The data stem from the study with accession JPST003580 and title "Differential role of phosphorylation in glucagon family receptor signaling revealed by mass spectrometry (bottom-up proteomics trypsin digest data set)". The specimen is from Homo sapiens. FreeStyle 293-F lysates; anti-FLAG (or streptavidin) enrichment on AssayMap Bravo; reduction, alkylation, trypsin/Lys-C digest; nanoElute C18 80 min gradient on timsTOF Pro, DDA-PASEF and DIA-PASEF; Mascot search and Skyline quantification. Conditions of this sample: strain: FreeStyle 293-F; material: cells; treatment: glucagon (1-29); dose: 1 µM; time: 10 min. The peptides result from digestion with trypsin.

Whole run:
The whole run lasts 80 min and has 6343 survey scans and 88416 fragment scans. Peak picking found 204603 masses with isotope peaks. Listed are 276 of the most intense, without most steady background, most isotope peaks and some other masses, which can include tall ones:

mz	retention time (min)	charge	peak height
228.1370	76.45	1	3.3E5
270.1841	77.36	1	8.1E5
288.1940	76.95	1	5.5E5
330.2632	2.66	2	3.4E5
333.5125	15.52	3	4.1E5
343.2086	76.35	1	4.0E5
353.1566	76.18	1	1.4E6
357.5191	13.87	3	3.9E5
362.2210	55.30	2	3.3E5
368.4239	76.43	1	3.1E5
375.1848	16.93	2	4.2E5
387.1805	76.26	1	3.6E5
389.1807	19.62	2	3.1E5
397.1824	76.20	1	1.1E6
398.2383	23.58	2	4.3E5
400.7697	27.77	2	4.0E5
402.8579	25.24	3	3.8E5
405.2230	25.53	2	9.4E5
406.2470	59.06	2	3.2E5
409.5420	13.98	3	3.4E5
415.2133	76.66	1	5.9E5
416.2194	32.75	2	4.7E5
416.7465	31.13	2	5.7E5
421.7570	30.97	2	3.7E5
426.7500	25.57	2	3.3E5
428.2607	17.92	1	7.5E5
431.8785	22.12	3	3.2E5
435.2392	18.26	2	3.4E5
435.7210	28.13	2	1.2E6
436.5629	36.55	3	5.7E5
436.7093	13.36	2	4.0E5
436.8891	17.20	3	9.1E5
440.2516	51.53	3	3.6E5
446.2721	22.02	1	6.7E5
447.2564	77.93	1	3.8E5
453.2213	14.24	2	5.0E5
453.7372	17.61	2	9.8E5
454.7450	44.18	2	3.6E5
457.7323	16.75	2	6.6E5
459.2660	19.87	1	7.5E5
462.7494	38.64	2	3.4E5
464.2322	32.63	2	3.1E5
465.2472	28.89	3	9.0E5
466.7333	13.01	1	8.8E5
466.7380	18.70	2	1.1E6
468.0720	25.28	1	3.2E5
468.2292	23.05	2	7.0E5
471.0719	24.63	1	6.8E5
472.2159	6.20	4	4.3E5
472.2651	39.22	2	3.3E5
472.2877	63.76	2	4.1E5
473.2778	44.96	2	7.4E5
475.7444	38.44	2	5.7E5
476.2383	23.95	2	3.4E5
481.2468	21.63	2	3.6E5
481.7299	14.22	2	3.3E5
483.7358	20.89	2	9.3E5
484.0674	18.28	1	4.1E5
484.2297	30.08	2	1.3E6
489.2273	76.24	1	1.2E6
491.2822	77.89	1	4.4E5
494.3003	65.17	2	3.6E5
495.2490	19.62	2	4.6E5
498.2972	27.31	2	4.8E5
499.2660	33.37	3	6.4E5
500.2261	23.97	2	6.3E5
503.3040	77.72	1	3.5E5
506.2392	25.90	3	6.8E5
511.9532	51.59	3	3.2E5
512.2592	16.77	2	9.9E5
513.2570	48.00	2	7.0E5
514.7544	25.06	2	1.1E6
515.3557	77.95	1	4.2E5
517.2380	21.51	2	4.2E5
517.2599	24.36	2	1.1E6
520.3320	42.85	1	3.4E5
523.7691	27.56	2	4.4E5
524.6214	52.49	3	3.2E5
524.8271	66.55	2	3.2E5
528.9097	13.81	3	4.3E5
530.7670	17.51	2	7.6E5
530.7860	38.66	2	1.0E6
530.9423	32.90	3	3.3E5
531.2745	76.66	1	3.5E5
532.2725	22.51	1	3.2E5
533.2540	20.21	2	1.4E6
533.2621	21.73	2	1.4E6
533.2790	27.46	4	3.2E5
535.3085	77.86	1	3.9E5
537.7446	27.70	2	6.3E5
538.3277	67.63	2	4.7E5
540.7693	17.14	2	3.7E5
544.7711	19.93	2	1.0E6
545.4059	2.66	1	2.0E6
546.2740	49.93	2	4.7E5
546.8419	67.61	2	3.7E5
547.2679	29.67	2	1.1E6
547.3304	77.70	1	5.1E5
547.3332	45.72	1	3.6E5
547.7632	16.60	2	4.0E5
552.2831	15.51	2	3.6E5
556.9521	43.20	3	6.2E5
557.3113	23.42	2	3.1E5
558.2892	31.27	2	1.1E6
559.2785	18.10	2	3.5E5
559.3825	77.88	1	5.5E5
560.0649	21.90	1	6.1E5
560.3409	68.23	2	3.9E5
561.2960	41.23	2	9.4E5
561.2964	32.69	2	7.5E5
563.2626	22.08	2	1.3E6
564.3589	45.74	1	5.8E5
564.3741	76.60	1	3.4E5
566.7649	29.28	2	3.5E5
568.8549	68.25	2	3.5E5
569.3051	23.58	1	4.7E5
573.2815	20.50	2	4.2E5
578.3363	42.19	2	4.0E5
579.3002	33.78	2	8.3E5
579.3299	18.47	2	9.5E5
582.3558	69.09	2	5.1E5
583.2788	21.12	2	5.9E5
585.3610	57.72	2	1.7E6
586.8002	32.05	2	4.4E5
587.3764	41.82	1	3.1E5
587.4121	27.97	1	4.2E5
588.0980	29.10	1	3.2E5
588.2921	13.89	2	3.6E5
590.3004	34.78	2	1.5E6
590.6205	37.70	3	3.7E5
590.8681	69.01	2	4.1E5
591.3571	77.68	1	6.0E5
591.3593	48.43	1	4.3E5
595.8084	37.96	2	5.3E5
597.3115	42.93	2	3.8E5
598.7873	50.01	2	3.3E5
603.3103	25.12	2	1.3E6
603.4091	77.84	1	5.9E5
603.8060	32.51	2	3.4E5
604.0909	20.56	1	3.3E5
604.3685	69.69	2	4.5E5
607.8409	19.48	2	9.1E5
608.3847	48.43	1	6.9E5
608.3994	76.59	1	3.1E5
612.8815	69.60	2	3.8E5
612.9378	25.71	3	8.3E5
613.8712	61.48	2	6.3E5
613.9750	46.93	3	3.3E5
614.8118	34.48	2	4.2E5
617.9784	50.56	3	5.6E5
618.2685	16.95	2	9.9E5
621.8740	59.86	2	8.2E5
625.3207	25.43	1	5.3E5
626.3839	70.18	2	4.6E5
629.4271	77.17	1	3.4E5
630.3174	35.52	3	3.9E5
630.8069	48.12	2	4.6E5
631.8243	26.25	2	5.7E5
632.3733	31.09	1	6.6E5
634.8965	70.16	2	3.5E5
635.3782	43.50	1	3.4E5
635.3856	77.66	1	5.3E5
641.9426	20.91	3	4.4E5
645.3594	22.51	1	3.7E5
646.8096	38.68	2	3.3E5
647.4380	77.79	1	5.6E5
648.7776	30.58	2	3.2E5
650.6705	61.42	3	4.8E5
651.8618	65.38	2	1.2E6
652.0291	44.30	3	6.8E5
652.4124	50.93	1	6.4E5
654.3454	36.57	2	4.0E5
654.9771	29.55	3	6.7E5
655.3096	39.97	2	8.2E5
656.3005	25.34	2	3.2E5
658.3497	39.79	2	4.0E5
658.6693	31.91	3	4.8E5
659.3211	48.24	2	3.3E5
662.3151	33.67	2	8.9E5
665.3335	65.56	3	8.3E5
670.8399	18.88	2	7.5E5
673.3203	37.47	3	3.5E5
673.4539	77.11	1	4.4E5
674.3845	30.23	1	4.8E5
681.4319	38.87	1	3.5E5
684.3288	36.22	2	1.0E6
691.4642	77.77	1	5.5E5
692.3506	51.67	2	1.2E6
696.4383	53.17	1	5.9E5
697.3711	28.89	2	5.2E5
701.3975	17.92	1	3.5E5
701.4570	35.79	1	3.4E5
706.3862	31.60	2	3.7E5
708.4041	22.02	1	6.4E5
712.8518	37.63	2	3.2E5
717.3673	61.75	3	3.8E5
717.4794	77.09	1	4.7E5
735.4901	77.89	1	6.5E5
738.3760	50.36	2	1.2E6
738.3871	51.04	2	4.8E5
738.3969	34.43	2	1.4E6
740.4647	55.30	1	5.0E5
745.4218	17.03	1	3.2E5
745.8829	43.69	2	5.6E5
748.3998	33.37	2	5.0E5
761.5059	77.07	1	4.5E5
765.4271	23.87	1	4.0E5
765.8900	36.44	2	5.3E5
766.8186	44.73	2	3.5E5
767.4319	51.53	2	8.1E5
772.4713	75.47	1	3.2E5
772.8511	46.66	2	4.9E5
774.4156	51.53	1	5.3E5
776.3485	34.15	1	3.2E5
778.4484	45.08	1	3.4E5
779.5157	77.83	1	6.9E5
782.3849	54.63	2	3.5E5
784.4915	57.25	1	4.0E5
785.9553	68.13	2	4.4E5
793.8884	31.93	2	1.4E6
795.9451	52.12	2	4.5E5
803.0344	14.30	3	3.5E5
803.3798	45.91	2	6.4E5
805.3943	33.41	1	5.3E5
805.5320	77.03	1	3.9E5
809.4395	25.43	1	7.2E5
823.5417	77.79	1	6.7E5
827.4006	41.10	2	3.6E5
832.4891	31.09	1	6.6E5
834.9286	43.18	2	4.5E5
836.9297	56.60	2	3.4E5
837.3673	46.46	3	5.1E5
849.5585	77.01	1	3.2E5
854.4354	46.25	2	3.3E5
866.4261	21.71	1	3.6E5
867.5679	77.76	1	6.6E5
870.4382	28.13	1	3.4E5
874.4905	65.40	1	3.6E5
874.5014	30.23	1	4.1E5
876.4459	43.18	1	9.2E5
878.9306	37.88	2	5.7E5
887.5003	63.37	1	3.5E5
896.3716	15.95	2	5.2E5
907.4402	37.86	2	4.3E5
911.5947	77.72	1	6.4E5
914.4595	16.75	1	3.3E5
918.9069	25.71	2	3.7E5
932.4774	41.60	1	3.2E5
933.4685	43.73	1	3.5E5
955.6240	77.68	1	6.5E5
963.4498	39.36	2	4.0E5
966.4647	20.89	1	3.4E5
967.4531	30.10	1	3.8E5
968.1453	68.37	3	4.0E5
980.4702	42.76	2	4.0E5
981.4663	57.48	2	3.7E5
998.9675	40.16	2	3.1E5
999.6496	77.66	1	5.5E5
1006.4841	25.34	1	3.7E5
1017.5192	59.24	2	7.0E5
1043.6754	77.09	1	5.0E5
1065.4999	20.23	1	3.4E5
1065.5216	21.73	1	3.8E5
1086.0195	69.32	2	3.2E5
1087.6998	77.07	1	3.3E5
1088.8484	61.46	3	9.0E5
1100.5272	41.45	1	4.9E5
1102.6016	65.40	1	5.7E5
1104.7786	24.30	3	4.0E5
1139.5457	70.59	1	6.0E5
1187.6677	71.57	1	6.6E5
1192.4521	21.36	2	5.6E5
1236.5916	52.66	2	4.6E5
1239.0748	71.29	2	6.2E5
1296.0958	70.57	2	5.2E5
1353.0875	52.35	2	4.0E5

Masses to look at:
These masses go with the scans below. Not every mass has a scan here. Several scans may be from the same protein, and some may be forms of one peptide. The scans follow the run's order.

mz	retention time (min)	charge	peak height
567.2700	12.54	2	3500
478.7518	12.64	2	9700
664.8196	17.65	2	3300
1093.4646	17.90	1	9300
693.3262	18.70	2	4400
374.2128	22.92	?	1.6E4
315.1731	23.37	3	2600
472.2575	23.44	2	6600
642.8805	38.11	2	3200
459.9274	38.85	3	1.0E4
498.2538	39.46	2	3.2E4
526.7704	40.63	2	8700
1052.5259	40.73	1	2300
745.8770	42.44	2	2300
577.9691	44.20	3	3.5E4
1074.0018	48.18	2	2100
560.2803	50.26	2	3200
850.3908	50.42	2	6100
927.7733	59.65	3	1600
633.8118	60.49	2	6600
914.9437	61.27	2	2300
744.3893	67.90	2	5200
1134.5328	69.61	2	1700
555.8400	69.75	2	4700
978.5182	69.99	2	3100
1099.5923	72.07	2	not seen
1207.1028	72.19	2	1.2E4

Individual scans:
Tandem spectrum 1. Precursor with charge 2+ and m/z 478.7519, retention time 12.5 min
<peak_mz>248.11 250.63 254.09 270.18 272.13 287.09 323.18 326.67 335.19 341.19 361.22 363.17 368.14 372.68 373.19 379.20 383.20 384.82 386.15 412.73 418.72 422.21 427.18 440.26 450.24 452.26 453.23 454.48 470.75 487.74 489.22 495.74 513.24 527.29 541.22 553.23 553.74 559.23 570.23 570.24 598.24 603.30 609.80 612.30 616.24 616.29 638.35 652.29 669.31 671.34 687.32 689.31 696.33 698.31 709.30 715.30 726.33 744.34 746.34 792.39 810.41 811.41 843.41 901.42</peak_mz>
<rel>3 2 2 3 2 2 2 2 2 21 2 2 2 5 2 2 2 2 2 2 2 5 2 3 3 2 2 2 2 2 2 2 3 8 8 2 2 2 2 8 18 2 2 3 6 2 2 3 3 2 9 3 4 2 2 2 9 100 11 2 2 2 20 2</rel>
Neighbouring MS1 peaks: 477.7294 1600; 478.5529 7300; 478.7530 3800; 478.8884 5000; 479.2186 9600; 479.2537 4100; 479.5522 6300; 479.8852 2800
Hits:
#1 IVGC(cam)SVH(cam)K - moderate, 75%
From: Heterogeneous nuclear ribonucleoproteins C1/C2 (HNRNPC, P07910) (or a close relative), if the peptide is right
Fragment annotation: 341.19 = y2, 440.26 = y3, 527.29 = y4, 687.32 = y5, 744.34 = y6, 372.68 = y6²⁺, 843.41 = y7, 422.21 = y7²⁺, 270.18 = b3, 323.18 = y2-H2O, 669.31 = y5-H2O, 726.33 = y6-H2O, 541.22 = int. C(cam)SVH(cam)

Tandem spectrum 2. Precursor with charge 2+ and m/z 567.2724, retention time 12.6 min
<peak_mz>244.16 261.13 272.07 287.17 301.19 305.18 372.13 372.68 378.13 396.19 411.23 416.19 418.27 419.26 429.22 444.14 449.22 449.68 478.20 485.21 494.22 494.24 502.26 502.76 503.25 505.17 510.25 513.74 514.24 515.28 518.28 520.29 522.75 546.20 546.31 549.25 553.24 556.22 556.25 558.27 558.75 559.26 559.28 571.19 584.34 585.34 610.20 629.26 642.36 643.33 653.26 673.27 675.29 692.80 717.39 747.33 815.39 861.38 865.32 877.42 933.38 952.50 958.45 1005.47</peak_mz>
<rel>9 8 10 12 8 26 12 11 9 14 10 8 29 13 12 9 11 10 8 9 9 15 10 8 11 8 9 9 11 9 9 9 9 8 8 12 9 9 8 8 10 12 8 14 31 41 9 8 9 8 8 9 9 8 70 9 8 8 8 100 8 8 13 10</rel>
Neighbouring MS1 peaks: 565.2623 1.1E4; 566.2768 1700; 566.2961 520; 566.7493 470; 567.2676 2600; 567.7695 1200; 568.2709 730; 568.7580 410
Hits:
#1 AGQC(cam)GNQIGTK - very strong, 99%
From: Tubulin beta-6 chain (TUBB6, Q9BUF5)
Fragment annotation: 305.18 = y3, 418.27 = y4, 546.31 = y5, 717.39 = y7, 877.42 = y8, 1005.47 = y9, 503.25 = y9²⁺, 287.17 = y3-H2O, 642.36 = y6-H2O, 643.33 = y6-NH3, 494.24 = y9-H2O²⁺, 522.75 = y10-H2O²⁺, 571.19 = b6-NH3, 558.27 = p-H2O²⁺, 558.75 = p-NH3²⁺

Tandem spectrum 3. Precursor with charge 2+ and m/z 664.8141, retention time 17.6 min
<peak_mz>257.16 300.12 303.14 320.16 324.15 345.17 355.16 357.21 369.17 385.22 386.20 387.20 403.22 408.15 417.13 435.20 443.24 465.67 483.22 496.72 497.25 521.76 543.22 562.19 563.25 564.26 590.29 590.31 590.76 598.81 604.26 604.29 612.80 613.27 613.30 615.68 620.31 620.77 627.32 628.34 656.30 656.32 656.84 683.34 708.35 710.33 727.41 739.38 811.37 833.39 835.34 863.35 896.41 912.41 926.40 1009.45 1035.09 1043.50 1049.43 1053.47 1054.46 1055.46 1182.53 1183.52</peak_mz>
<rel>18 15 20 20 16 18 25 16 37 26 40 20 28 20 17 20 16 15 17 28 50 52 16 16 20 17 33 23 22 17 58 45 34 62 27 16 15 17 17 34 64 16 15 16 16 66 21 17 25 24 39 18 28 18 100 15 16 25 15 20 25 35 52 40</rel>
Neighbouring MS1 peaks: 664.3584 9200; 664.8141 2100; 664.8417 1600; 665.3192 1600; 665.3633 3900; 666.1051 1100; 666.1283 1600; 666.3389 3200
Hits:
#1 YRDQFTDQQK - very strong, 99%
From: Unconventional myosin-Ib (MYO1B, O43795)
Fragment annotation: 403.22 = y3, 1009.45 = y8, 435.20 = b3, 563.25 = b4, 710.33 = b5, 811.37 = b6, 926.40 = b7, 1054.46 = b8, 1182.53 = b9, 257.16 = y2-H2O, 385.22 = y3-H2O, 386.20 = y3-NH3, 496.72 = y8-NH3²⁺, 303.14 = b2-NH3, 656.30 = p-NH3²⁺

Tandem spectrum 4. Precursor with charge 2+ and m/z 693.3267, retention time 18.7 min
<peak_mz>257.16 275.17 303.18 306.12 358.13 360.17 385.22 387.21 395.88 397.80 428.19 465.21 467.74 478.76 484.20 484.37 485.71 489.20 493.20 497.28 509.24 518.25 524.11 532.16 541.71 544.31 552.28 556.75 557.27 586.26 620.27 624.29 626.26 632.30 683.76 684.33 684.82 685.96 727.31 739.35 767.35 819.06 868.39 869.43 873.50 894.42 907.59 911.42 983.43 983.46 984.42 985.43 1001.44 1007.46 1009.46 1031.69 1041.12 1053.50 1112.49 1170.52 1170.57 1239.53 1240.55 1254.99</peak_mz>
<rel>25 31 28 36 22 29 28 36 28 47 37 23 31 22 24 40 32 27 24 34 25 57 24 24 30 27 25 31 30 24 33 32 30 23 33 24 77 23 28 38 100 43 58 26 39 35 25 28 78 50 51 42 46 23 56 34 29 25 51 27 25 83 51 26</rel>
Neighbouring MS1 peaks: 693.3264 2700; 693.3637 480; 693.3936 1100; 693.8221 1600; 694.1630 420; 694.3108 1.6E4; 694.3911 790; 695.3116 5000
Against scan 3, this peptide measures about 57.03 Da heavier. The peaks in common include that scan's y8. Moved by the same mass: scan 3's b4 to 620.27, b5 to 767.35, b6 to 868.39, b7 to 983.43, b9 to 1239.53.
Hits:
#1 (cam)-YRDQFTDQQK - moderate, 65%
From: Unconventional myosin-Ib (MYO1B, O43795), if the peptide is right
Fragment annotation: 275.17 = y2, 518.25 = y4, 894.42 = y7, 1009.46 = y8, 620.27 = b4, 767.35 = b5, 868.39 = b6, 983.43 = b7, 1239.53 = b9, 385.22 = y3-H2O, 360.17 = b2-NH3, 739.35 = a5, 684.33 = p-H2O²⁺, 684.82 = p-NH3²⁺

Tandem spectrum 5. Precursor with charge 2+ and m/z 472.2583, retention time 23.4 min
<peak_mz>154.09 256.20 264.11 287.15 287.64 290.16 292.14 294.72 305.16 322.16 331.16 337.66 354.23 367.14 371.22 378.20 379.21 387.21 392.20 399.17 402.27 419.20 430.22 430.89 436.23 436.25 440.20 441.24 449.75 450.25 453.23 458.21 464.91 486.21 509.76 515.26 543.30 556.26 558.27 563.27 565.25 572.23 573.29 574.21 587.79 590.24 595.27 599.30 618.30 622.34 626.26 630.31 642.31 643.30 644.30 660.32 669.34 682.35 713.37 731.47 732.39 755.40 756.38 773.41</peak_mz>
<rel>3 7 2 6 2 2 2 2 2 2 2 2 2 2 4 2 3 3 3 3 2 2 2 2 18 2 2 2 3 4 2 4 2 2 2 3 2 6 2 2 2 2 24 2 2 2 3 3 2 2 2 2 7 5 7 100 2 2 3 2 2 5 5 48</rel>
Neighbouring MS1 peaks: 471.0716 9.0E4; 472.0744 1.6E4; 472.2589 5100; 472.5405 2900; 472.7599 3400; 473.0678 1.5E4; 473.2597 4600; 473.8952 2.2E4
Hits:
#1 (cam)-ILSHGGFR - strong, 85%
From: Interleukin enhancer-binding factor 2 (ILF2, Q12905)
Fragment annotation: 379.21 = y3, 436.23 = y4, 573.29 = y5, 287.15 = y5²⁺, 660.32 = y6, 773.41 = y7, 387.21 = y7²⁺, 371.22 = b3, 305.16 = y2-NH3, 419.20 = y4-NH3, 556.26 = y5-NH3, 642.31 = y6-H2O, 643.30 = y6-NH3, 755.40 = y7-H2O, 756.38 = y7-NH3, 378.20 = y7-H2O²⁺, 256.20 = a2

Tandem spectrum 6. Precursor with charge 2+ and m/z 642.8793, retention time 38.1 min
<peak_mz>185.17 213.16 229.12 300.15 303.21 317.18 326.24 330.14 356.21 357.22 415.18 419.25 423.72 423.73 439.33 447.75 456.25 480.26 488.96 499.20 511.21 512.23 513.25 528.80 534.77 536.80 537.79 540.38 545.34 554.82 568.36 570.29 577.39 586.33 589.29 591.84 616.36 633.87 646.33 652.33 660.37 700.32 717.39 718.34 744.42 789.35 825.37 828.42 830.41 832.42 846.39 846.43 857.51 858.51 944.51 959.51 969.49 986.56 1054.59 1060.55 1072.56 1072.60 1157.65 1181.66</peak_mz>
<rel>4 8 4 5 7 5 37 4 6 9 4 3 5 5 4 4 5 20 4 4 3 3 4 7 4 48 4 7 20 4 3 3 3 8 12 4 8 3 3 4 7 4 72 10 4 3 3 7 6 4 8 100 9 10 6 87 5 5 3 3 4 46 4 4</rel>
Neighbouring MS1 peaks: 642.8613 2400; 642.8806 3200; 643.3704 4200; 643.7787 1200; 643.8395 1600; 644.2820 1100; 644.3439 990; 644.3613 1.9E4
Hits:
#1 VLILEAKDQQK - moderate, 80%
From: Transmembrane protein 184C (TMEM184C, Q9NVA4), if the peptide is right
Fragment annotation: 717.39 = y6, 846.43 = y7, 423.72 = y7²⁺, 959.51 = y8, 480.26 = y8²⁺, 1072.60 = y9, 536.80 = y9²⁺, 213.16 = b2, 326.24 = b3, 439.33 = b4, 828.42 = y7-H2O, 1054.59 = y9-H2O, 185.17 = a2, 633.87 = p-H2O²⁺

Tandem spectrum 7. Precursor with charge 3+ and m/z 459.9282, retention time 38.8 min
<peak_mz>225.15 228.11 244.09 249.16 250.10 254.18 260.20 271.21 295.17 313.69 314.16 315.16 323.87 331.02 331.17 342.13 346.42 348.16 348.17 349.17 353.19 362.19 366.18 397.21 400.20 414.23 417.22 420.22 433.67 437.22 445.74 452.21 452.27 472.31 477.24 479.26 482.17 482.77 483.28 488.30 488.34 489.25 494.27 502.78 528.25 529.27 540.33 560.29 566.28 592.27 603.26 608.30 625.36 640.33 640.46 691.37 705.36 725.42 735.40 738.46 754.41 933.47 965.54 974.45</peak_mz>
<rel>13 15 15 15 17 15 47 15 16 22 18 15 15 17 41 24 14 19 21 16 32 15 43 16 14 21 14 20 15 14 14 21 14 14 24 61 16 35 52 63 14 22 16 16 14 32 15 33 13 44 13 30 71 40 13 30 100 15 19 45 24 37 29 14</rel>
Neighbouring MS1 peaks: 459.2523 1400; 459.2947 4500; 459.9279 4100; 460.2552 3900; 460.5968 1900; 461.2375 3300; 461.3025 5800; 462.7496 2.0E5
Hits:
#1 (cam)-KLDPELHLDIK - very weak, 35%
#2 KLD(cam)PELHLDIK - very weak, 10%
#3 K(cam)LDPELHLDIK - very weak, 5%
These differ only in where the modification sits.
From: Interleukin enhancer-binding factor 2 (ILF2, Q12905), if the peptide is right
Fragment annotation under the best match: 260.20 = y2, 488.30 = y4, 625.36 = y5, 738.46 = y6, 482.77 = y8²⁺, 414.23 = b3, 640.33 = b5, 445.74 = b7²⁺, 397.21 = b3-NH3, 494.27 = b4-NH3, 735.40 = b6-H2O, 437.22 = b7-NH3²⁺, 271.21 = a2, 342.13 = int. DPE, 366.18 = int. HLD, 477.24 = int. PELH, 479.26 = int. LHLD, 705.36 = int. PELHLD

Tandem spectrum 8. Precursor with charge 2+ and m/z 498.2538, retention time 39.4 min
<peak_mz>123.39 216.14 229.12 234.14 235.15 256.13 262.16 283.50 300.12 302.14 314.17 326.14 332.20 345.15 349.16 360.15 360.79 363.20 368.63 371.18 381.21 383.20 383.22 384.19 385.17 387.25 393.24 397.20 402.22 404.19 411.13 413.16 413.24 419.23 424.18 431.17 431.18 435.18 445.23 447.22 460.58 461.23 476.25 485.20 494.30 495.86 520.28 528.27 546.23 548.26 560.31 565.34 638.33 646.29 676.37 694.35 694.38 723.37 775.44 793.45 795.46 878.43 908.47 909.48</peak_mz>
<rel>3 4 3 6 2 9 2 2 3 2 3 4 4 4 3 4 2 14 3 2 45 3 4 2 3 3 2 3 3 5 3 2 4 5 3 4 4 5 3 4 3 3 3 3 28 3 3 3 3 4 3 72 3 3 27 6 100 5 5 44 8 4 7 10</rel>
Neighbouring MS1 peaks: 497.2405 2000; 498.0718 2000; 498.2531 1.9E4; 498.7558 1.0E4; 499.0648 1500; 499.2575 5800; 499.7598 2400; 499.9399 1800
Hits:
#1 SDVEAIFSK - very strong, 99%
From: Heterogeneous nuclear ribonucleoproteins C1/C2 (HNRNPC, P07910) (or a close relative)
Fragment annotation: 234.14 = y2, 381.21 = y3, 494.30 = y4, 565.34 = y5, 694.38 = y6, 793.45 = y7, 908.47 = y8, 302.14 = b3, 431.17 = b4, 216.14 = y2-H2O, 363.20 = y3-H2O, 676.37 = y6-H2O, 775.44 = y7-H2O, 413.16 = b4-H2O, 229.12 = int. VE, 314.17 = int. EAI, 332.20 = int. AIF, 413.24 = int. VEAI, 419.23 = int. AIFS

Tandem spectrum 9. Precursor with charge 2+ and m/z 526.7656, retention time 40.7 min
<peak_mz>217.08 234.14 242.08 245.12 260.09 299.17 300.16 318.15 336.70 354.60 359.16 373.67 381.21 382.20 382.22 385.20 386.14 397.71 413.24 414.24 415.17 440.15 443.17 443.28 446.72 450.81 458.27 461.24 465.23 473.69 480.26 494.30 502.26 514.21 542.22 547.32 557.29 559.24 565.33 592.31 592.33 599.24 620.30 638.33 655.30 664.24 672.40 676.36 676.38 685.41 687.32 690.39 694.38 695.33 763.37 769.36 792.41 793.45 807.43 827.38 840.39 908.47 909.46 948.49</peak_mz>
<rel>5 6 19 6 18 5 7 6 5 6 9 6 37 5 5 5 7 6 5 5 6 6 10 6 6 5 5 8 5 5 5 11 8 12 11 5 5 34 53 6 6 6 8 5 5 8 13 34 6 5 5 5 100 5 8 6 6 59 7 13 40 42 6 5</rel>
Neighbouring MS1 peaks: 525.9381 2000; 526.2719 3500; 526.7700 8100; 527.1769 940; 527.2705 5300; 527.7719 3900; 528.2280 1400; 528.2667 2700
Relative to scan 8, this peptide measures about 57.02 Da heavier. The peaks in common include scan 8's y3, y4, y5, y6, y7 and y8. Moved by the same mass: that scan's b3 to 359.16.
Hits:
#1 (cam)-SDVEAIFSK - strong, 85%
From: Heterogeneous nuclear ribonucleoproteins C1/C2 (HNRNPC, P07910) (or a close relative)
Fragment annotation: 381.21 = y3, 494.30 = y4, 565.33 = y5, 694.38 = y6, 793.45 = y7, 908.47 = y8, 260.09 = b2, 359.16 = b3, 559.24 = b5, 547.32 = y5-H2O, 676.36 = y6-H2O, 242.08 = b2-H2O, 300.16 = int. VEA

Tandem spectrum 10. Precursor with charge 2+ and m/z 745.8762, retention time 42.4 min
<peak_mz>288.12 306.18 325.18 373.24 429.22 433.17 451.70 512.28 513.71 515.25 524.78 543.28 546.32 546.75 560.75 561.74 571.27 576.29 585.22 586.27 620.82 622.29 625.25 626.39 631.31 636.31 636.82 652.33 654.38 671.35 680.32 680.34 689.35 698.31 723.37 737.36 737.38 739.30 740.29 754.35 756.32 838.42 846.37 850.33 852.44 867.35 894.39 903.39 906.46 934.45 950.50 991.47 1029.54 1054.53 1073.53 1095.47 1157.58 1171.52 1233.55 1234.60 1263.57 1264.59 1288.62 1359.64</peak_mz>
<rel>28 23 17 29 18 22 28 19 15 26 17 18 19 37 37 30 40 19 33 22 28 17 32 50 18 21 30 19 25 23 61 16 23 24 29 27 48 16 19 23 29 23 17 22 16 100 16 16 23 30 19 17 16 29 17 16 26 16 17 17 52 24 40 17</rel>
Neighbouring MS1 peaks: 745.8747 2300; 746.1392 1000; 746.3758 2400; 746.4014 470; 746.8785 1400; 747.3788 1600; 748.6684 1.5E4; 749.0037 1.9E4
Hits:
#1 VKPAPDETSFSEAL - moderate, 70%
From: Interleukin enhancer-binding factor 2 (ILF2, Q12905), if the peptide is right
Fragment annotation: 754.35 = y7, 1095.47 = y10, 1263.57 = y12, 737.38 = b7, 838.42 = b8, 1288.62 = b12, 1359.64 = b13, 680.32 = b13²⁺, 1054.53 = b10-H2O, 571.27 = b11-H2O²⁺, 737.36 = p-NH3²⁺, 288.12 = int. SEA

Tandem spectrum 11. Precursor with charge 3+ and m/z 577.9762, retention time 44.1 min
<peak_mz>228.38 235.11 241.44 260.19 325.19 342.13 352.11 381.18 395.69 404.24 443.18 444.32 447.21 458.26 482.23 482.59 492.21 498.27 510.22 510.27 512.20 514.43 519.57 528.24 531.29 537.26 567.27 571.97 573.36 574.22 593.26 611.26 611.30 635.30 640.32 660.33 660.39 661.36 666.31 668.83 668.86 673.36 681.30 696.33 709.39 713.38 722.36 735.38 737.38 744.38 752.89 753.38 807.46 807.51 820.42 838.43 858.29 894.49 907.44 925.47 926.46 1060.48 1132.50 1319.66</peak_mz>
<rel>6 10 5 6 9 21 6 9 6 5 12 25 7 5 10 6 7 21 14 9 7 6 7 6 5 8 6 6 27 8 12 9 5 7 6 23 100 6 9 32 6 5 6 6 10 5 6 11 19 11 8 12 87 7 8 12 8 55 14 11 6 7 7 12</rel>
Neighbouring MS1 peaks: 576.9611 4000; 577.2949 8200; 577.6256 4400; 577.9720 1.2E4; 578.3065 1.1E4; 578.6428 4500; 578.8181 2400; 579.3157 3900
Hits:
#1 VKPAPDETSFSEALLK - very strong, 99%
From: Interleukin enhancer-binding factor 2 (ILF2, Q12905)
Fragment annotation: 260.19 = y2, 444.32 = y4, 573.36 = y5, 660.39 = y6, 807.46 = y7, 404.24 = y7²⁺, 894.49 = y8, 498.27 = y9²⁺, 668.83 = y12²⁺, 752.89 = y14²⁺, 737.38 = b7, 838.43 = b8, 925.47 = b9, 611.30 = y11-H2O²⁺, 1319.66 = y12-NH3, 660.33 = y12-NH3²⁺, 744.38 = y14-NH3²⁺, 820.42 = b8-H2O, 907.44 = b9-H2O, 709.39 = a7, 571.97 = p-H2O³⁺, 235.11 = int. SF, 342.13 = int. PDE, 443.18 = int. PDET, 510.22 = int. PAPDE, 611.26 = int. PAPDET

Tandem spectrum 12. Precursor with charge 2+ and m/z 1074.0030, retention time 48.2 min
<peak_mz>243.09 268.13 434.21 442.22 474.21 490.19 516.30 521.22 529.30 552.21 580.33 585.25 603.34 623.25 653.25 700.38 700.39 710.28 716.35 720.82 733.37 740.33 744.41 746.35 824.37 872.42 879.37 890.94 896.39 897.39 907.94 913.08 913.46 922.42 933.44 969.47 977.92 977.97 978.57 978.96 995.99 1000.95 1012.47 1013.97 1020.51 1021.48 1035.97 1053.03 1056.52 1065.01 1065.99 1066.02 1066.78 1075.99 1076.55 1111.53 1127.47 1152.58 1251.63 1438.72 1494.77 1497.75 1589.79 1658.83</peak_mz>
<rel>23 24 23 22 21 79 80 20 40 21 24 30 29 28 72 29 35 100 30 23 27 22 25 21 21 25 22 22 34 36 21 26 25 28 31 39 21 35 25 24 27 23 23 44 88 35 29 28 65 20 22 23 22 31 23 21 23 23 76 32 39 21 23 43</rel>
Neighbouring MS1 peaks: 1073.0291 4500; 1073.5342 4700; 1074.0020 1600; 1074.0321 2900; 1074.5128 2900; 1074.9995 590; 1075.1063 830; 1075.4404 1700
Hits:
#1 SAAEMYGSVTEHPSPSPLLSS - strong, 90%
From: Heterogeneous nuclear ribonucleoproteins C1/C2 (HNRNPC, P07910)
Fragment annotation: 516.30 = y5, 603.34 = y6, 700.39 = y7, 1251.63 = y12, 1494.77 = y15, 490.19 = b5, 653.25 = b6, 710.28 = b7, 896.39 = b9, 977.97 = b19²⁺, 1021.48 = b20²⁺, 623.25 = b12-H2O²⁺, 1012.47 = b20-H2O²⁺, 1065.01 = p-H2O²⁺, 897.39 = b9+i

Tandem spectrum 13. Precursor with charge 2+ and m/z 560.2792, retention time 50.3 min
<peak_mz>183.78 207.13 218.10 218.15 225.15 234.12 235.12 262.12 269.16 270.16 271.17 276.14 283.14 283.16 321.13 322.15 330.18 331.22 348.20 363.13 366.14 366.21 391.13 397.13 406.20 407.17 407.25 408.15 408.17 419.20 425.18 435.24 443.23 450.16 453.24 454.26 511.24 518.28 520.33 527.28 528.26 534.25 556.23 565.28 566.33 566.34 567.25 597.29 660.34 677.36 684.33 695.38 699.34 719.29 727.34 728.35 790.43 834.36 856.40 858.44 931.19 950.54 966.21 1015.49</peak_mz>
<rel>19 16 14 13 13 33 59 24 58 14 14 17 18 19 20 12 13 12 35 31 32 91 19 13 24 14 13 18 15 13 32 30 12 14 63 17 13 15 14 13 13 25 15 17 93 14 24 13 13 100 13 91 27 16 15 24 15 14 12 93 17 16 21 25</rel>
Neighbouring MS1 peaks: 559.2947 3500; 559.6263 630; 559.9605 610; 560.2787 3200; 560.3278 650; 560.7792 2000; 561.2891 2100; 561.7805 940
Hits:
#1 NFYELSPHI - very strong, 99%
From: Unconventional myosin-Ib (MYO1B, O43795)
Fragment annotation: 269.16 = y2, 366.21 = y3, 453.24 = y4, 566.33 = y5, 695.38 = y6, 858.44 = y7, 262.12 = b2, 425.18 = b3, 348.20 = y3-H2O, 435.24 = y4-H2O, 677.36 = y6-H2O, 407.17 = b3-H2O, 408.15 = b3-NH3, 834.36 = b7-NH3, 234.12 = a2, 235.12 = int. PH, 322.15 = int. SPH, 406.20 = int. YEL

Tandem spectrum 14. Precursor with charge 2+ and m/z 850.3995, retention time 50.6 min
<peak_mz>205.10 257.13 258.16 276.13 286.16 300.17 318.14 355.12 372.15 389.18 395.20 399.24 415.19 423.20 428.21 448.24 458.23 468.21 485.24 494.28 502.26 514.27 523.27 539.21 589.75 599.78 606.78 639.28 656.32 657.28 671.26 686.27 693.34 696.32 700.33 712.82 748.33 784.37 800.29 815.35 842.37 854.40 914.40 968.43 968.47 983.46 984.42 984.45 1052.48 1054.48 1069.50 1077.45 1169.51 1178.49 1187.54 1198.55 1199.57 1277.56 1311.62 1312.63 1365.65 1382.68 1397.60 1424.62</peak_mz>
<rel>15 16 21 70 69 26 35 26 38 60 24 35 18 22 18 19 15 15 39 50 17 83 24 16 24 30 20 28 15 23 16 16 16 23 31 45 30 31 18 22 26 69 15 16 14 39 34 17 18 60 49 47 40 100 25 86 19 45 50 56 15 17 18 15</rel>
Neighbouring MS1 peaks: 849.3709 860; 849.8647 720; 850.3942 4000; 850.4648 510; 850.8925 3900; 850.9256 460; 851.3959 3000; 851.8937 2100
Hits:
#1 VWLDPNETNEIANAN - very strong, 99%
From: Large ribosomal subunit protein eL19 (RPL19, P84098)
Fragment annotation: 318.14 = y3, 389.18 = y4, 502.26 = y5, 286.16 = b2, 399.24 = b3, 514.27 = b4, 854.40 = b7, 1069.50 = b9, 1198.55 = b10, 1311.62 = b11, 1382.68 = b12, 372.15 = y4-NH3, 485.24 = y5-NH3, 1169.51 = y11-NH3, 1397.60 = y13-NH3, 1052.48 = b9-NH3, 1365.65 = b12-NH3, 258.16 = a2, 257.13 = int. ANA, 428.21 = int. NEIA, 1312.63 = b11+i

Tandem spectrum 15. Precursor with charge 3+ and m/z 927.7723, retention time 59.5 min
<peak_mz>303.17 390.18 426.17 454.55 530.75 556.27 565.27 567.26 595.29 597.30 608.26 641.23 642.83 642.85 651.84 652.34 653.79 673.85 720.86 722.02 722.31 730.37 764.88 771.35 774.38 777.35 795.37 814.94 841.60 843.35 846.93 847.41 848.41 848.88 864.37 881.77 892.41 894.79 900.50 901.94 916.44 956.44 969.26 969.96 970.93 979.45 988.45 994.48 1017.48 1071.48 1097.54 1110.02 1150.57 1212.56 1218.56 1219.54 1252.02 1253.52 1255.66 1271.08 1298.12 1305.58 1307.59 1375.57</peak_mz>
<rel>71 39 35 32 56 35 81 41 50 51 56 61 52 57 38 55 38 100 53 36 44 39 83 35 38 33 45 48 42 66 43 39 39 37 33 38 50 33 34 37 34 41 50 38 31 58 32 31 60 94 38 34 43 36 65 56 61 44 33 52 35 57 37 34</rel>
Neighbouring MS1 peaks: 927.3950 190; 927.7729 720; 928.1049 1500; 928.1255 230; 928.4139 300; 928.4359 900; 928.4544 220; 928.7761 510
Hits:
#1 GSVTEHPSPSPLLSSSFDLDYDFQR - very strong, 99%
From: Heterogeneous nuclear ribonucleoproteins C1/C2 (HNRNPC, P07910)
Fragment annotation: 303.17 = y2, 565.27 = y4, 843.35 = y6, 956.44 = y7, 1071.48 = y8, 1218.56 = y9, 1305.58 = y10, 901.94 = y15²⁺, 795.37 = b8, 892.41 = b9, 979.45 = b10, 595.29 = b12²⁺, 651.84 = b13²⁺, 969.96 = b19²⁺, 1375.57 = y11-NH3, 777.35 = b8-H2O, 642.83 = b13-H2O²⁺, 846.93 = b17-H2O²⁺, 426.17 = int. YDF, 652.34 = b13²⁺+i

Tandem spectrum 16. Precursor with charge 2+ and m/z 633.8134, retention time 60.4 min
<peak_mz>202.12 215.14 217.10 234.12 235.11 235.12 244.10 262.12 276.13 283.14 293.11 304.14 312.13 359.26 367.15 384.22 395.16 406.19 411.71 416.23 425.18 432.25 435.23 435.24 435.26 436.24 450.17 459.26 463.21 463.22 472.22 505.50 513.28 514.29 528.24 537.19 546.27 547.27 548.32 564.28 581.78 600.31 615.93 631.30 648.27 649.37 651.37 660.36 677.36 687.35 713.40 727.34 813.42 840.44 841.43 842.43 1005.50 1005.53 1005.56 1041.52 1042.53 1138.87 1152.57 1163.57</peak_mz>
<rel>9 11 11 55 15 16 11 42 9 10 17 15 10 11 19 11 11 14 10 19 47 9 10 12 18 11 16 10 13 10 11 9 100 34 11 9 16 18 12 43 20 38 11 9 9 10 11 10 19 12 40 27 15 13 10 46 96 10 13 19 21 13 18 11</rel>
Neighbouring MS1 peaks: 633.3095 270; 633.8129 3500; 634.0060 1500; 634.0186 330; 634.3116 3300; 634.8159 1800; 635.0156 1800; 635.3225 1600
Against scan 13, the neutral mass is about 147.07 Da heavier. Shared peaks include that scan's b2 and b3. Moved by the same mass: that scan's y2 to 416.23 (y3 here), y3 to 513.28 (y4 here), y4 to 600.31 (y5 here), y5 to 713.40 (y6 here), y6 to 842.43 (y7 here).
Hits:
#1 NFYELSPHIF - very strong, 99%
From: Unconventional myosin-Ib (MYO1B, O43795)
Fragment annotation: 416.23 = y3, 513.28 = y4, 600.31 = y5, 713.40 = y6, 842.43 = y7, 1005.50 = y8, 1152.57 = y9, 262.12 = b2, 425.18 = b3, 537.19 = b4-NH3, 234.12 = a2, 235.12 = int. PH, 293.11 = int. YE, 406.19 = int. YEL

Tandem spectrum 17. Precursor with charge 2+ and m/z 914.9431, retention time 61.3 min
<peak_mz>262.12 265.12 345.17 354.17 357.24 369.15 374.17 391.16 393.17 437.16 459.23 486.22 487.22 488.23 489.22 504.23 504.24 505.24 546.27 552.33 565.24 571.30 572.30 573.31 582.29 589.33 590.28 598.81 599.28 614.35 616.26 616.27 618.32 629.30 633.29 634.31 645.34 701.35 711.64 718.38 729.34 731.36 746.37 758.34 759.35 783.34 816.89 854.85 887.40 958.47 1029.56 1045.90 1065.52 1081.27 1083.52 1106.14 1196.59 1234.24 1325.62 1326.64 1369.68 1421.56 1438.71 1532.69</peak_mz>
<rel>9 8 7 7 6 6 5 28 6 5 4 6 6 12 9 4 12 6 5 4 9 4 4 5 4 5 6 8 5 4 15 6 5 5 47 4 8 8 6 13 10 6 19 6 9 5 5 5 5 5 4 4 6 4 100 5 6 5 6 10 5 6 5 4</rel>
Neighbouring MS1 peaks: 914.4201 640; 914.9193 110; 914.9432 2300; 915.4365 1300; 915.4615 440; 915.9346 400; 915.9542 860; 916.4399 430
Hits:
#1 FNELEIPVEEYSFGR - very strong, 98%
From: Unconventional myosin-Ib (MYO1B, O43795)
Fragment annotation: 629.30 = y5, 758.34 = y6, 887.40 = y7, 1083.52 = y9, 1196.59 = y10, 598.81 = y10²⁺, 1325.62 = y11, 1438.71 = y12, 262.12 = b2, 391.16 = b3, 504.24 = b4, 633.29 = b5, 746.37 = b6, 1065.52 = y9-H2O, 590.28 = y10-NH3²⁺, 487.22 = b4-NH3, 616.26 = b5-NH3, 729.34 = b6-NH3, 718.38 = a6, 486.22 = int. NELE

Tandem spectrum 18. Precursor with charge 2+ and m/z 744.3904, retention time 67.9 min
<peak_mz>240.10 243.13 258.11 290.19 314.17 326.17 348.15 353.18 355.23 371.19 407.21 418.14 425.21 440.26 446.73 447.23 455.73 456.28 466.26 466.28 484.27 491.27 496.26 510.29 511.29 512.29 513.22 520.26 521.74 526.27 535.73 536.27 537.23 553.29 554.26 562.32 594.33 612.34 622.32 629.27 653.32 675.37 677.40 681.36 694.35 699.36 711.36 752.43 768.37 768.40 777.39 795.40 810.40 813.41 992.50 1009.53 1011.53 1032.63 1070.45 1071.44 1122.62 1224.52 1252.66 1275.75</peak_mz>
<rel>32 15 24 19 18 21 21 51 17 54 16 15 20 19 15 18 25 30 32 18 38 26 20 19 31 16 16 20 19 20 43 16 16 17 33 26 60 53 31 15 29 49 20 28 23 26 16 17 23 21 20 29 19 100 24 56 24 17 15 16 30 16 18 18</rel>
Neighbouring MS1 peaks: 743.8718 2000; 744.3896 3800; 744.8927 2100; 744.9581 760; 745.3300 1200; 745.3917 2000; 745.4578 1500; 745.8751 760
Hits:
#1 EQLLQSNPVLEAF - very strong, 99%
From: Unconventional myosin-Ib (MYO1B, O43795) (or a close relative)
Fragment annotation: 675.37 = y6, 258.11 = b2, 371.19 = b3, 484.27 = b4, 612.34 = b5, 699.36 = b6, 813.41 = b7, 1009.53 = b9, 1122.62 = b10, 348.15 = y3-H2O, 240.10 = b2-H2O, 353.18 = b3-H2O, 466.26 = b4-H2O, 594.33 = b5-H2O, 681.36 = b6-H2O, 795.40 = b7-H2O, 992.50 = b9-NH3, 456.28 = a4, 243.13 = int. LE, 314.17 = int. LEA, 355.23 = int. QLL, 510.29 = int. PVLEA

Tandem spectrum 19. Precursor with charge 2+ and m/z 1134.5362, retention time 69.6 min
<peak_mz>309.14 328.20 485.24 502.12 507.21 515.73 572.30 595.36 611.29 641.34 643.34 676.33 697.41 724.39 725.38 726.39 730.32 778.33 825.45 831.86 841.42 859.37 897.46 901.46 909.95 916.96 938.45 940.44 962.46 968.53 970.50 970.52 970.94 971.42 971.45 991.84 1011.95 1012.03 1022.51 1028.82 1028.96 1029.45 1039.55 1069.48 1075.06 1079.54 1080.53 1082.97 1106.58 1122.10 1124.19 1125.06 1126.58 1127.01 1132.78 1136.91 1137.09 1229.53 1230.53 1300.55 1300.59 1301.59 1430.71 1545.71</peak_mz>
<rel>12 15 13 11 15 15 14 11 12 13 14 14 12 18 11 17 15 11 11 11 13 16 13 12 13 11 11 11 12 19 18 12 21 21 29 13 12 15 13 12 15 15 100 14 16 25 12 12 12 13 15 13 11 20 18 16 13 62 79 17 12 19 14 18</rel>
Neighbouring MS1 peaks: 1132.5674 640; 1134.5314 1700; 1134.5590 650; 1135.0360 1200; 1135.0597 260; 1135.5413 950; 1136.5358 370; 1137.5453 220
Hits:
#1 LVDPLGEMLAPSWEEHATC(cam)L - strong, 90%
From: Phosphoacetylglucosamine mutase (PGM3, O95394)
Fragment annotation: 730.32 = y6, 859.37 = y7, 1229.53 = y10, 1300.55 = y11, 970.94 = y17²⁺, 595.36 = b6, 724.39 = b7, 968.53 = b9, 1039.55 = b10, 938.45 = b17²⁺, 641.34 = int. PLGEML, 971.45 = y17²⁺+i, 1230.53 = y10+i

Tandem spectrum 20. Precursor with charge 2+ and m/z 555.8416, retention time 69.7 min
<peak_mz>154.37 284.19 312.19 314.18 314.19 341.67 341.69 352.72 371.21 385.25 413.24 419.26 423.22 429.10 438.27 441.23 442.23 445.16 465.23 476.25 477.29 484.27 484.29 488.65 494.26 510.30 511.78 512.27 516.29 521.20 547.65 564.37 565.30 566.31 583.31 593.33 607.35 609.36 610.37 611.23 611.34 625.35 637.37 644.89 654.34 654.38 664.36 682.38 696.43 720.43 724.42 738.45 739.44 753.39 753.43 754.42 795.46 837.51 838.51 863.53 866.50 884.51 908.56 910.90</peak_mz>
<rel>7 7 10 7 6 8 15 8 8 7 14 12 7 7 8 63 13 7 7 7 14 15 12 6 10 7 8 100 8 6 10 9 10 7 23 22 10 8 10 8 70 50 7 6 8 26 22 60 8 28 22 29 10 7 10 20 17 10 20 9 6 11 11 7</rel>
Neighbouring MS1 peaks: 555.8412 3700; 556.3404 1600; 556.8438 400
Hits:
#1 ILPTLEAVAAL - moderate, 75%
From: Interleukin enhancer-binding factor 2 (ILF2, Q12905), if the peptide is right
Fragment annotation: 884.51 = y9, 738.45 = b7, 837.51 = b8, 908.56 = b9, 866.50 = y9-H2O, 720.43 = b7-H2O

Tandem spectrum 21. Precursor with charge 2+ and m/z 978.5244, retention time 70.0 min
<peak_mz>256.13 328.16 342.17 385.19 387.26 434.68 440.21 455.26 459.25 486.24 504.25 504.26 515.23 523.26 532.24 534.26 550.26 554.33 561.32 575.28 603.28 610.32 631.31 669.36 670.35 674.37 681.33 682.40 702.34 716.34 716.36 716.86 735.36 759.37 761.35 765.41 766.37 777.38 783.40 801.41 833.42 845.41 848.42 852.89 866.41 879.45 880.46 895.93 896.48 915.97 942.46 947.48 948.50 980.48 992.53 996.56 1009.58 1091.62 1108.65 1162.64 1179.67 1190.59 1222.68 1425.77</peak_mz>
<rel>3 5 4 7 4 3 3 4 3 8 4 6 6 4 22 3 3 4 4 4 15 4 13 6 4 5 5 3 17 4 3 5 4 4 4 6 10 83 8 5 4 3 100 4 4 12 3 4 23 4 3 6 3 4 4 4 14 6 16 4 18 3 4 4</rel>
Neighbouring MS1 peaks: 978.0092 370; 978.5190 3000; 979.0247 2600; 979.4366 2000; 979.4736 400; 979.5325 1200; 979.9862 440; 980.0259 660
Hits:
#1 INNVIDNLIVAPGTFEVQ - strong, 90%
From: Interleukin enhancer-binding factor 2 (ILF2, Q12905)
Fragment annotation: 777.38 = y7, 848.42 = y8, 947.48 = y9, 342.17 = b3, 554.33 = b5, 669.36 = b6, 783.40 = b7, 896.48 = b8, 1009.58 = b9, 1108.65 = b10, 1179.67 = b11, 504.25 = y4-H2O, 759.37 = y7-H2O, 766.37 = b7-NH3, 879.45 = b8-NH3, 992.53 = b9-NH3, 1091.62 = b10-NH3, 1162.64 = b11-NH3, 328.16 = int. NNV, 532.24 = int. PGTFE, 631.31 = int. PGTFEV

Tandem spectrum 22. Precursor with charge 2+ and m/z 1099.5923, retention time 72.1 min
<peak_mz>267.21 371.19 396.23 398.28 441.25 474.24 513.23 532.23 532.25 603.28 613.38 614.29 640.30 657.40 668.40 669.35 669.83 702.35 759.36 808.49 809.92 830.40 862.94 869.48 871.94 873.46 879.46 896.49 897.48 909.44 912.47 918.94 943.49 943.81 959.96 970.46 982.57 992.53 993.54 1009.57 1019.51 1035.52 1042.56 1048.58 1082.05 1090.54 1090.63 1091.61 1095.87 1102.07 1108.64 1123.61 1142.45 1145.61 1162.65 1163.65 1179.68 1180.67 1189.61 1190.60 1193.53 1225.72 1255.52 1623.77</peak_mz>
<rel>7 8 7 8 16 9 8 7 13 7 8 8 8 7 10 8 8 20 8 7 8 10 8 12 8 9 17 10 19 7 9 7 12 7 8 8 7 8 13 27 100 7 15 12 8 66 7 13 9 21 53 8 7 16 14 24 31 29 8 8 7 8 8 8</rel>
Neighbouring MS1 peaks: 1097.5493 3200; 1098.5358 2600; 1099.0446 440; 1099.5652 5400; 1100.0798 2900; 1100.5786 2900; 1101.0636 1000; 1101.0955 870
Against scan 21, this peptide measures about 242.14 Da heavier. Shared peaks include scan 21's b6, b8, b9, b10 and b11. Moved by the same mass: that scan's y7 to 1019.51 (y9 here), y8 to 1090.54 (y10 here), y9 to 1189.61 (y11 here).
Hits:
#1 INNVIDNLIVAPGTFEVQIE - strong, 90%
From: Interleukin enhancer-binding factor 2 (ILF2, Q12905)
Fragment annotation: 1019.51 = y9, 1090.54 = y10, 1189.61 = y11, 441.25 = b4, 669.35 = b6, 896.49 = b8, 1009.57 = b9, 1108.64 = b10, 1179.68 = b11, 371.19 = y3-H2O, 879.46 = b8-NH3, 992.53 = b9-NH3, 1090.63 = b10-H2O, 1091.61 = b10-NH3, 1162.65 = b11-NH3

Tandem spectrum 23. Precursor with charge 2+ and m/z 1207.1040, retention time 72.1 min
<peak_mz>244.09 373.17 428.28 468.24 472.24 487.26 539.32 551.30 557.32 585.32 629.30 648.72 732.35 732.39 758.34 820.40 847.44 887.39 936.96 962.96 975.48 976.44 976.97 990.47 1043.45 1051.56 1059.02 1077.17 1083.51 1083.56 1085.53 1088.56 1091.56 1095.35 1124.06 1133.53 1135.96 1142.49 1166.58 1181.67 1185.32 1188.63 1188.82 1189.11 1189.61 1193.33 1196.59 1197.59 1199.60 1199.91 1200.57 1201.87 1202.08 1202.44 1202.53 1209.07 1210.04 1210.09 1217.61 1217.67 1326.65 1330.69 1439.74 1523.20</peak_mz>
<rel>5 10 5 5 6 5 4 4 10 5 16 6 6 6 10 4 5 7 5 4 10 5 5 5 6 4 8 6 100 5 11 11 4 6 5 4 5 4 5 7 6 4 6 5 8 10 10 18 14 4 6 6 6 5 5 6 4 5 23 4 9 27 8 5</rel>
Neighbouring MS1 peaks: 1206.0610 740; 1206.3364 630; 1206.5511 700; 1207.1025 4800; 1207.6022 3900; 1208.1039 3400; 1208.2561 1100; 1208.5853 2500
Compared with scan 17, the neutral mass is about 584.32 Da heavier. Shared peaks include scan 17's y5, y6, y7, y9 and y10. Shifted by that mass: that scan's b3 to 975.48 (b9 here), b4 to 1088.56 (b10 here), b5 to 1217.61 (b11 here), b6 to 1330.69 (b12 here).
Hits:
#1 SGVEVLFNELEIPVEEYSFGR - very strong, 99%
From: Unconventional myosin-Ib (MYO1B, O43795)
Fragment annotation: 629.30 = y5, 758.34 = y6, 887.39 = y7, 1083.51 = y9, 1196.59 = y10, 1085.53 = y18²⁺, 373.17 = b4, 472.24 = b5, 585.32 = b6, 732.39 = b7, 975.48 = b9, 1088.56 = b10, 1217.61 = b11, 1330.69 = b12, 962.96 = y16-NH3²⁺, 1199.60 = b11-H2O, 1200.57 = b11-NH3, 1189.61 = a11

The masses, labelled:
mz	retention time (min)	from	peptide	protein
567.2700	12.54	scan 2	AGQC(cam)GNQIGTK	TUBB6
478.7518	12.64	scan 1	IVGC(cam)SVH(cam)K (uncertain)	HNRNPC (or a close relative), if the peptide is right
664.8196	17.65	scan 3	YRDQFTDQQK	MYO1B
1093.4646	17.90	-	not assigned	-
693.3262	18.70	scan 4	(cam)-YRDQFTDQQK (uncertain)	MYO1B, if the peptide is right
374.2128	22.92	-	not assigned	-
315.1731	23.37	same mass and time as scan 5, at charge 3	(cam)-ILSHGGFR	ILF2
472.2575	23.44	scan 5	(cam)-ILSHGGFR	ILF2
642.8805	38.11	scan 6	VLILEAKDQQK (uncertain)	TMEM184C, if the peptide is right
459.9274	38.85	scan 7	(cam)-KLDPELHLDIK (only a guess)	ILF2, if the peptide is right
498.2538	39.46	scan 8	SDVEAIFSK	HNRNPC (or a close relative)
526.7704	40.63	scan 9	(cam)-SDVEAIFSK	HNRNPC (or a close relative)
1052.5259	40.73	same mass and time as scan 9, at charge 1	(cam)-SDVEAIFSK	HNRNPC (or a close relative)
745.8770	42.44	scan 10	VKPAPDETSFSEAL (uncertain)	ILF2, if the peptide is right
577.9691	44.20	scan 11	VKPAPDETSFSEALLK	ILF2
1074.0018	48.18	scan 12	SAAEMYGSVTEHPSPSPLLSS	HNRNPC
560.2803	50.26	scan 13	NFYELSPHI	MYO1B
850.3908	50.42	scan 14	VWLDPNETNEIANAN	RPL19
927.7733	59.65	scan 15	GSVTEHPSPSPLLSSSFDLDYDFQR	HNRNPC
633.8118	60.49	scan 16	NFYELSPHIF	MYO1B
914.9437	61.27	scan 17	FNELEIPVEEYSFGR	MYO1B
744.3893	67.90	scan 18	EQLLQSNPVLEAF	MYO1B (or a close relative)
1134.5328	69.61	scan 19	LVDPLGEMLAPSWEEHATC(cam)L	PGM3
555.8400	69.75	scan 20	ILPTLEAVAAL (uncertain)	ILF2, if the peptide is right
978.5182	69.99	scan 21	INNVIDNLIVAPGTFEVQ	ILF2
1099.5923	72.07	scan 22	INNVIDNLIVAPGTFEVQIE	ILF2
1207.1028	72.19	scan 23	SGVEVLFNELEIPVEEYSFGR	MYO1B

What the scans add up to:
- Scans 3, 13, 16, 17, 18 and 23: 6 peptides of Unconventional myosin-Ib (MYO1B, O43795). These scans cover residues 76-85, 140-152, 662-682 and 926-935 of its 1136 residues. 1 of the peptides could also come from a close relative. Scan 4 may belong here too.
- Scans 5, 11, 21 and 22: 4 peptides of Interleukin enhancer-binding factor 2 (ILF2, Q12905). These scans cover residues 44-59, 81-100 and 320-327 of its 390 residues. Scans 7, 10 and 20 may belong here too.
- Scans 8, 9, 12 and 15: 3 peptides of Heterogeneous nuclear ribonucleoproteins C1/C2 (HNRNPC, P07910). These scans cover residues 31-39 and 100-130 of its 306 residues. 1 of the peptides could also come from a close relative. Scan 1 may belong here too.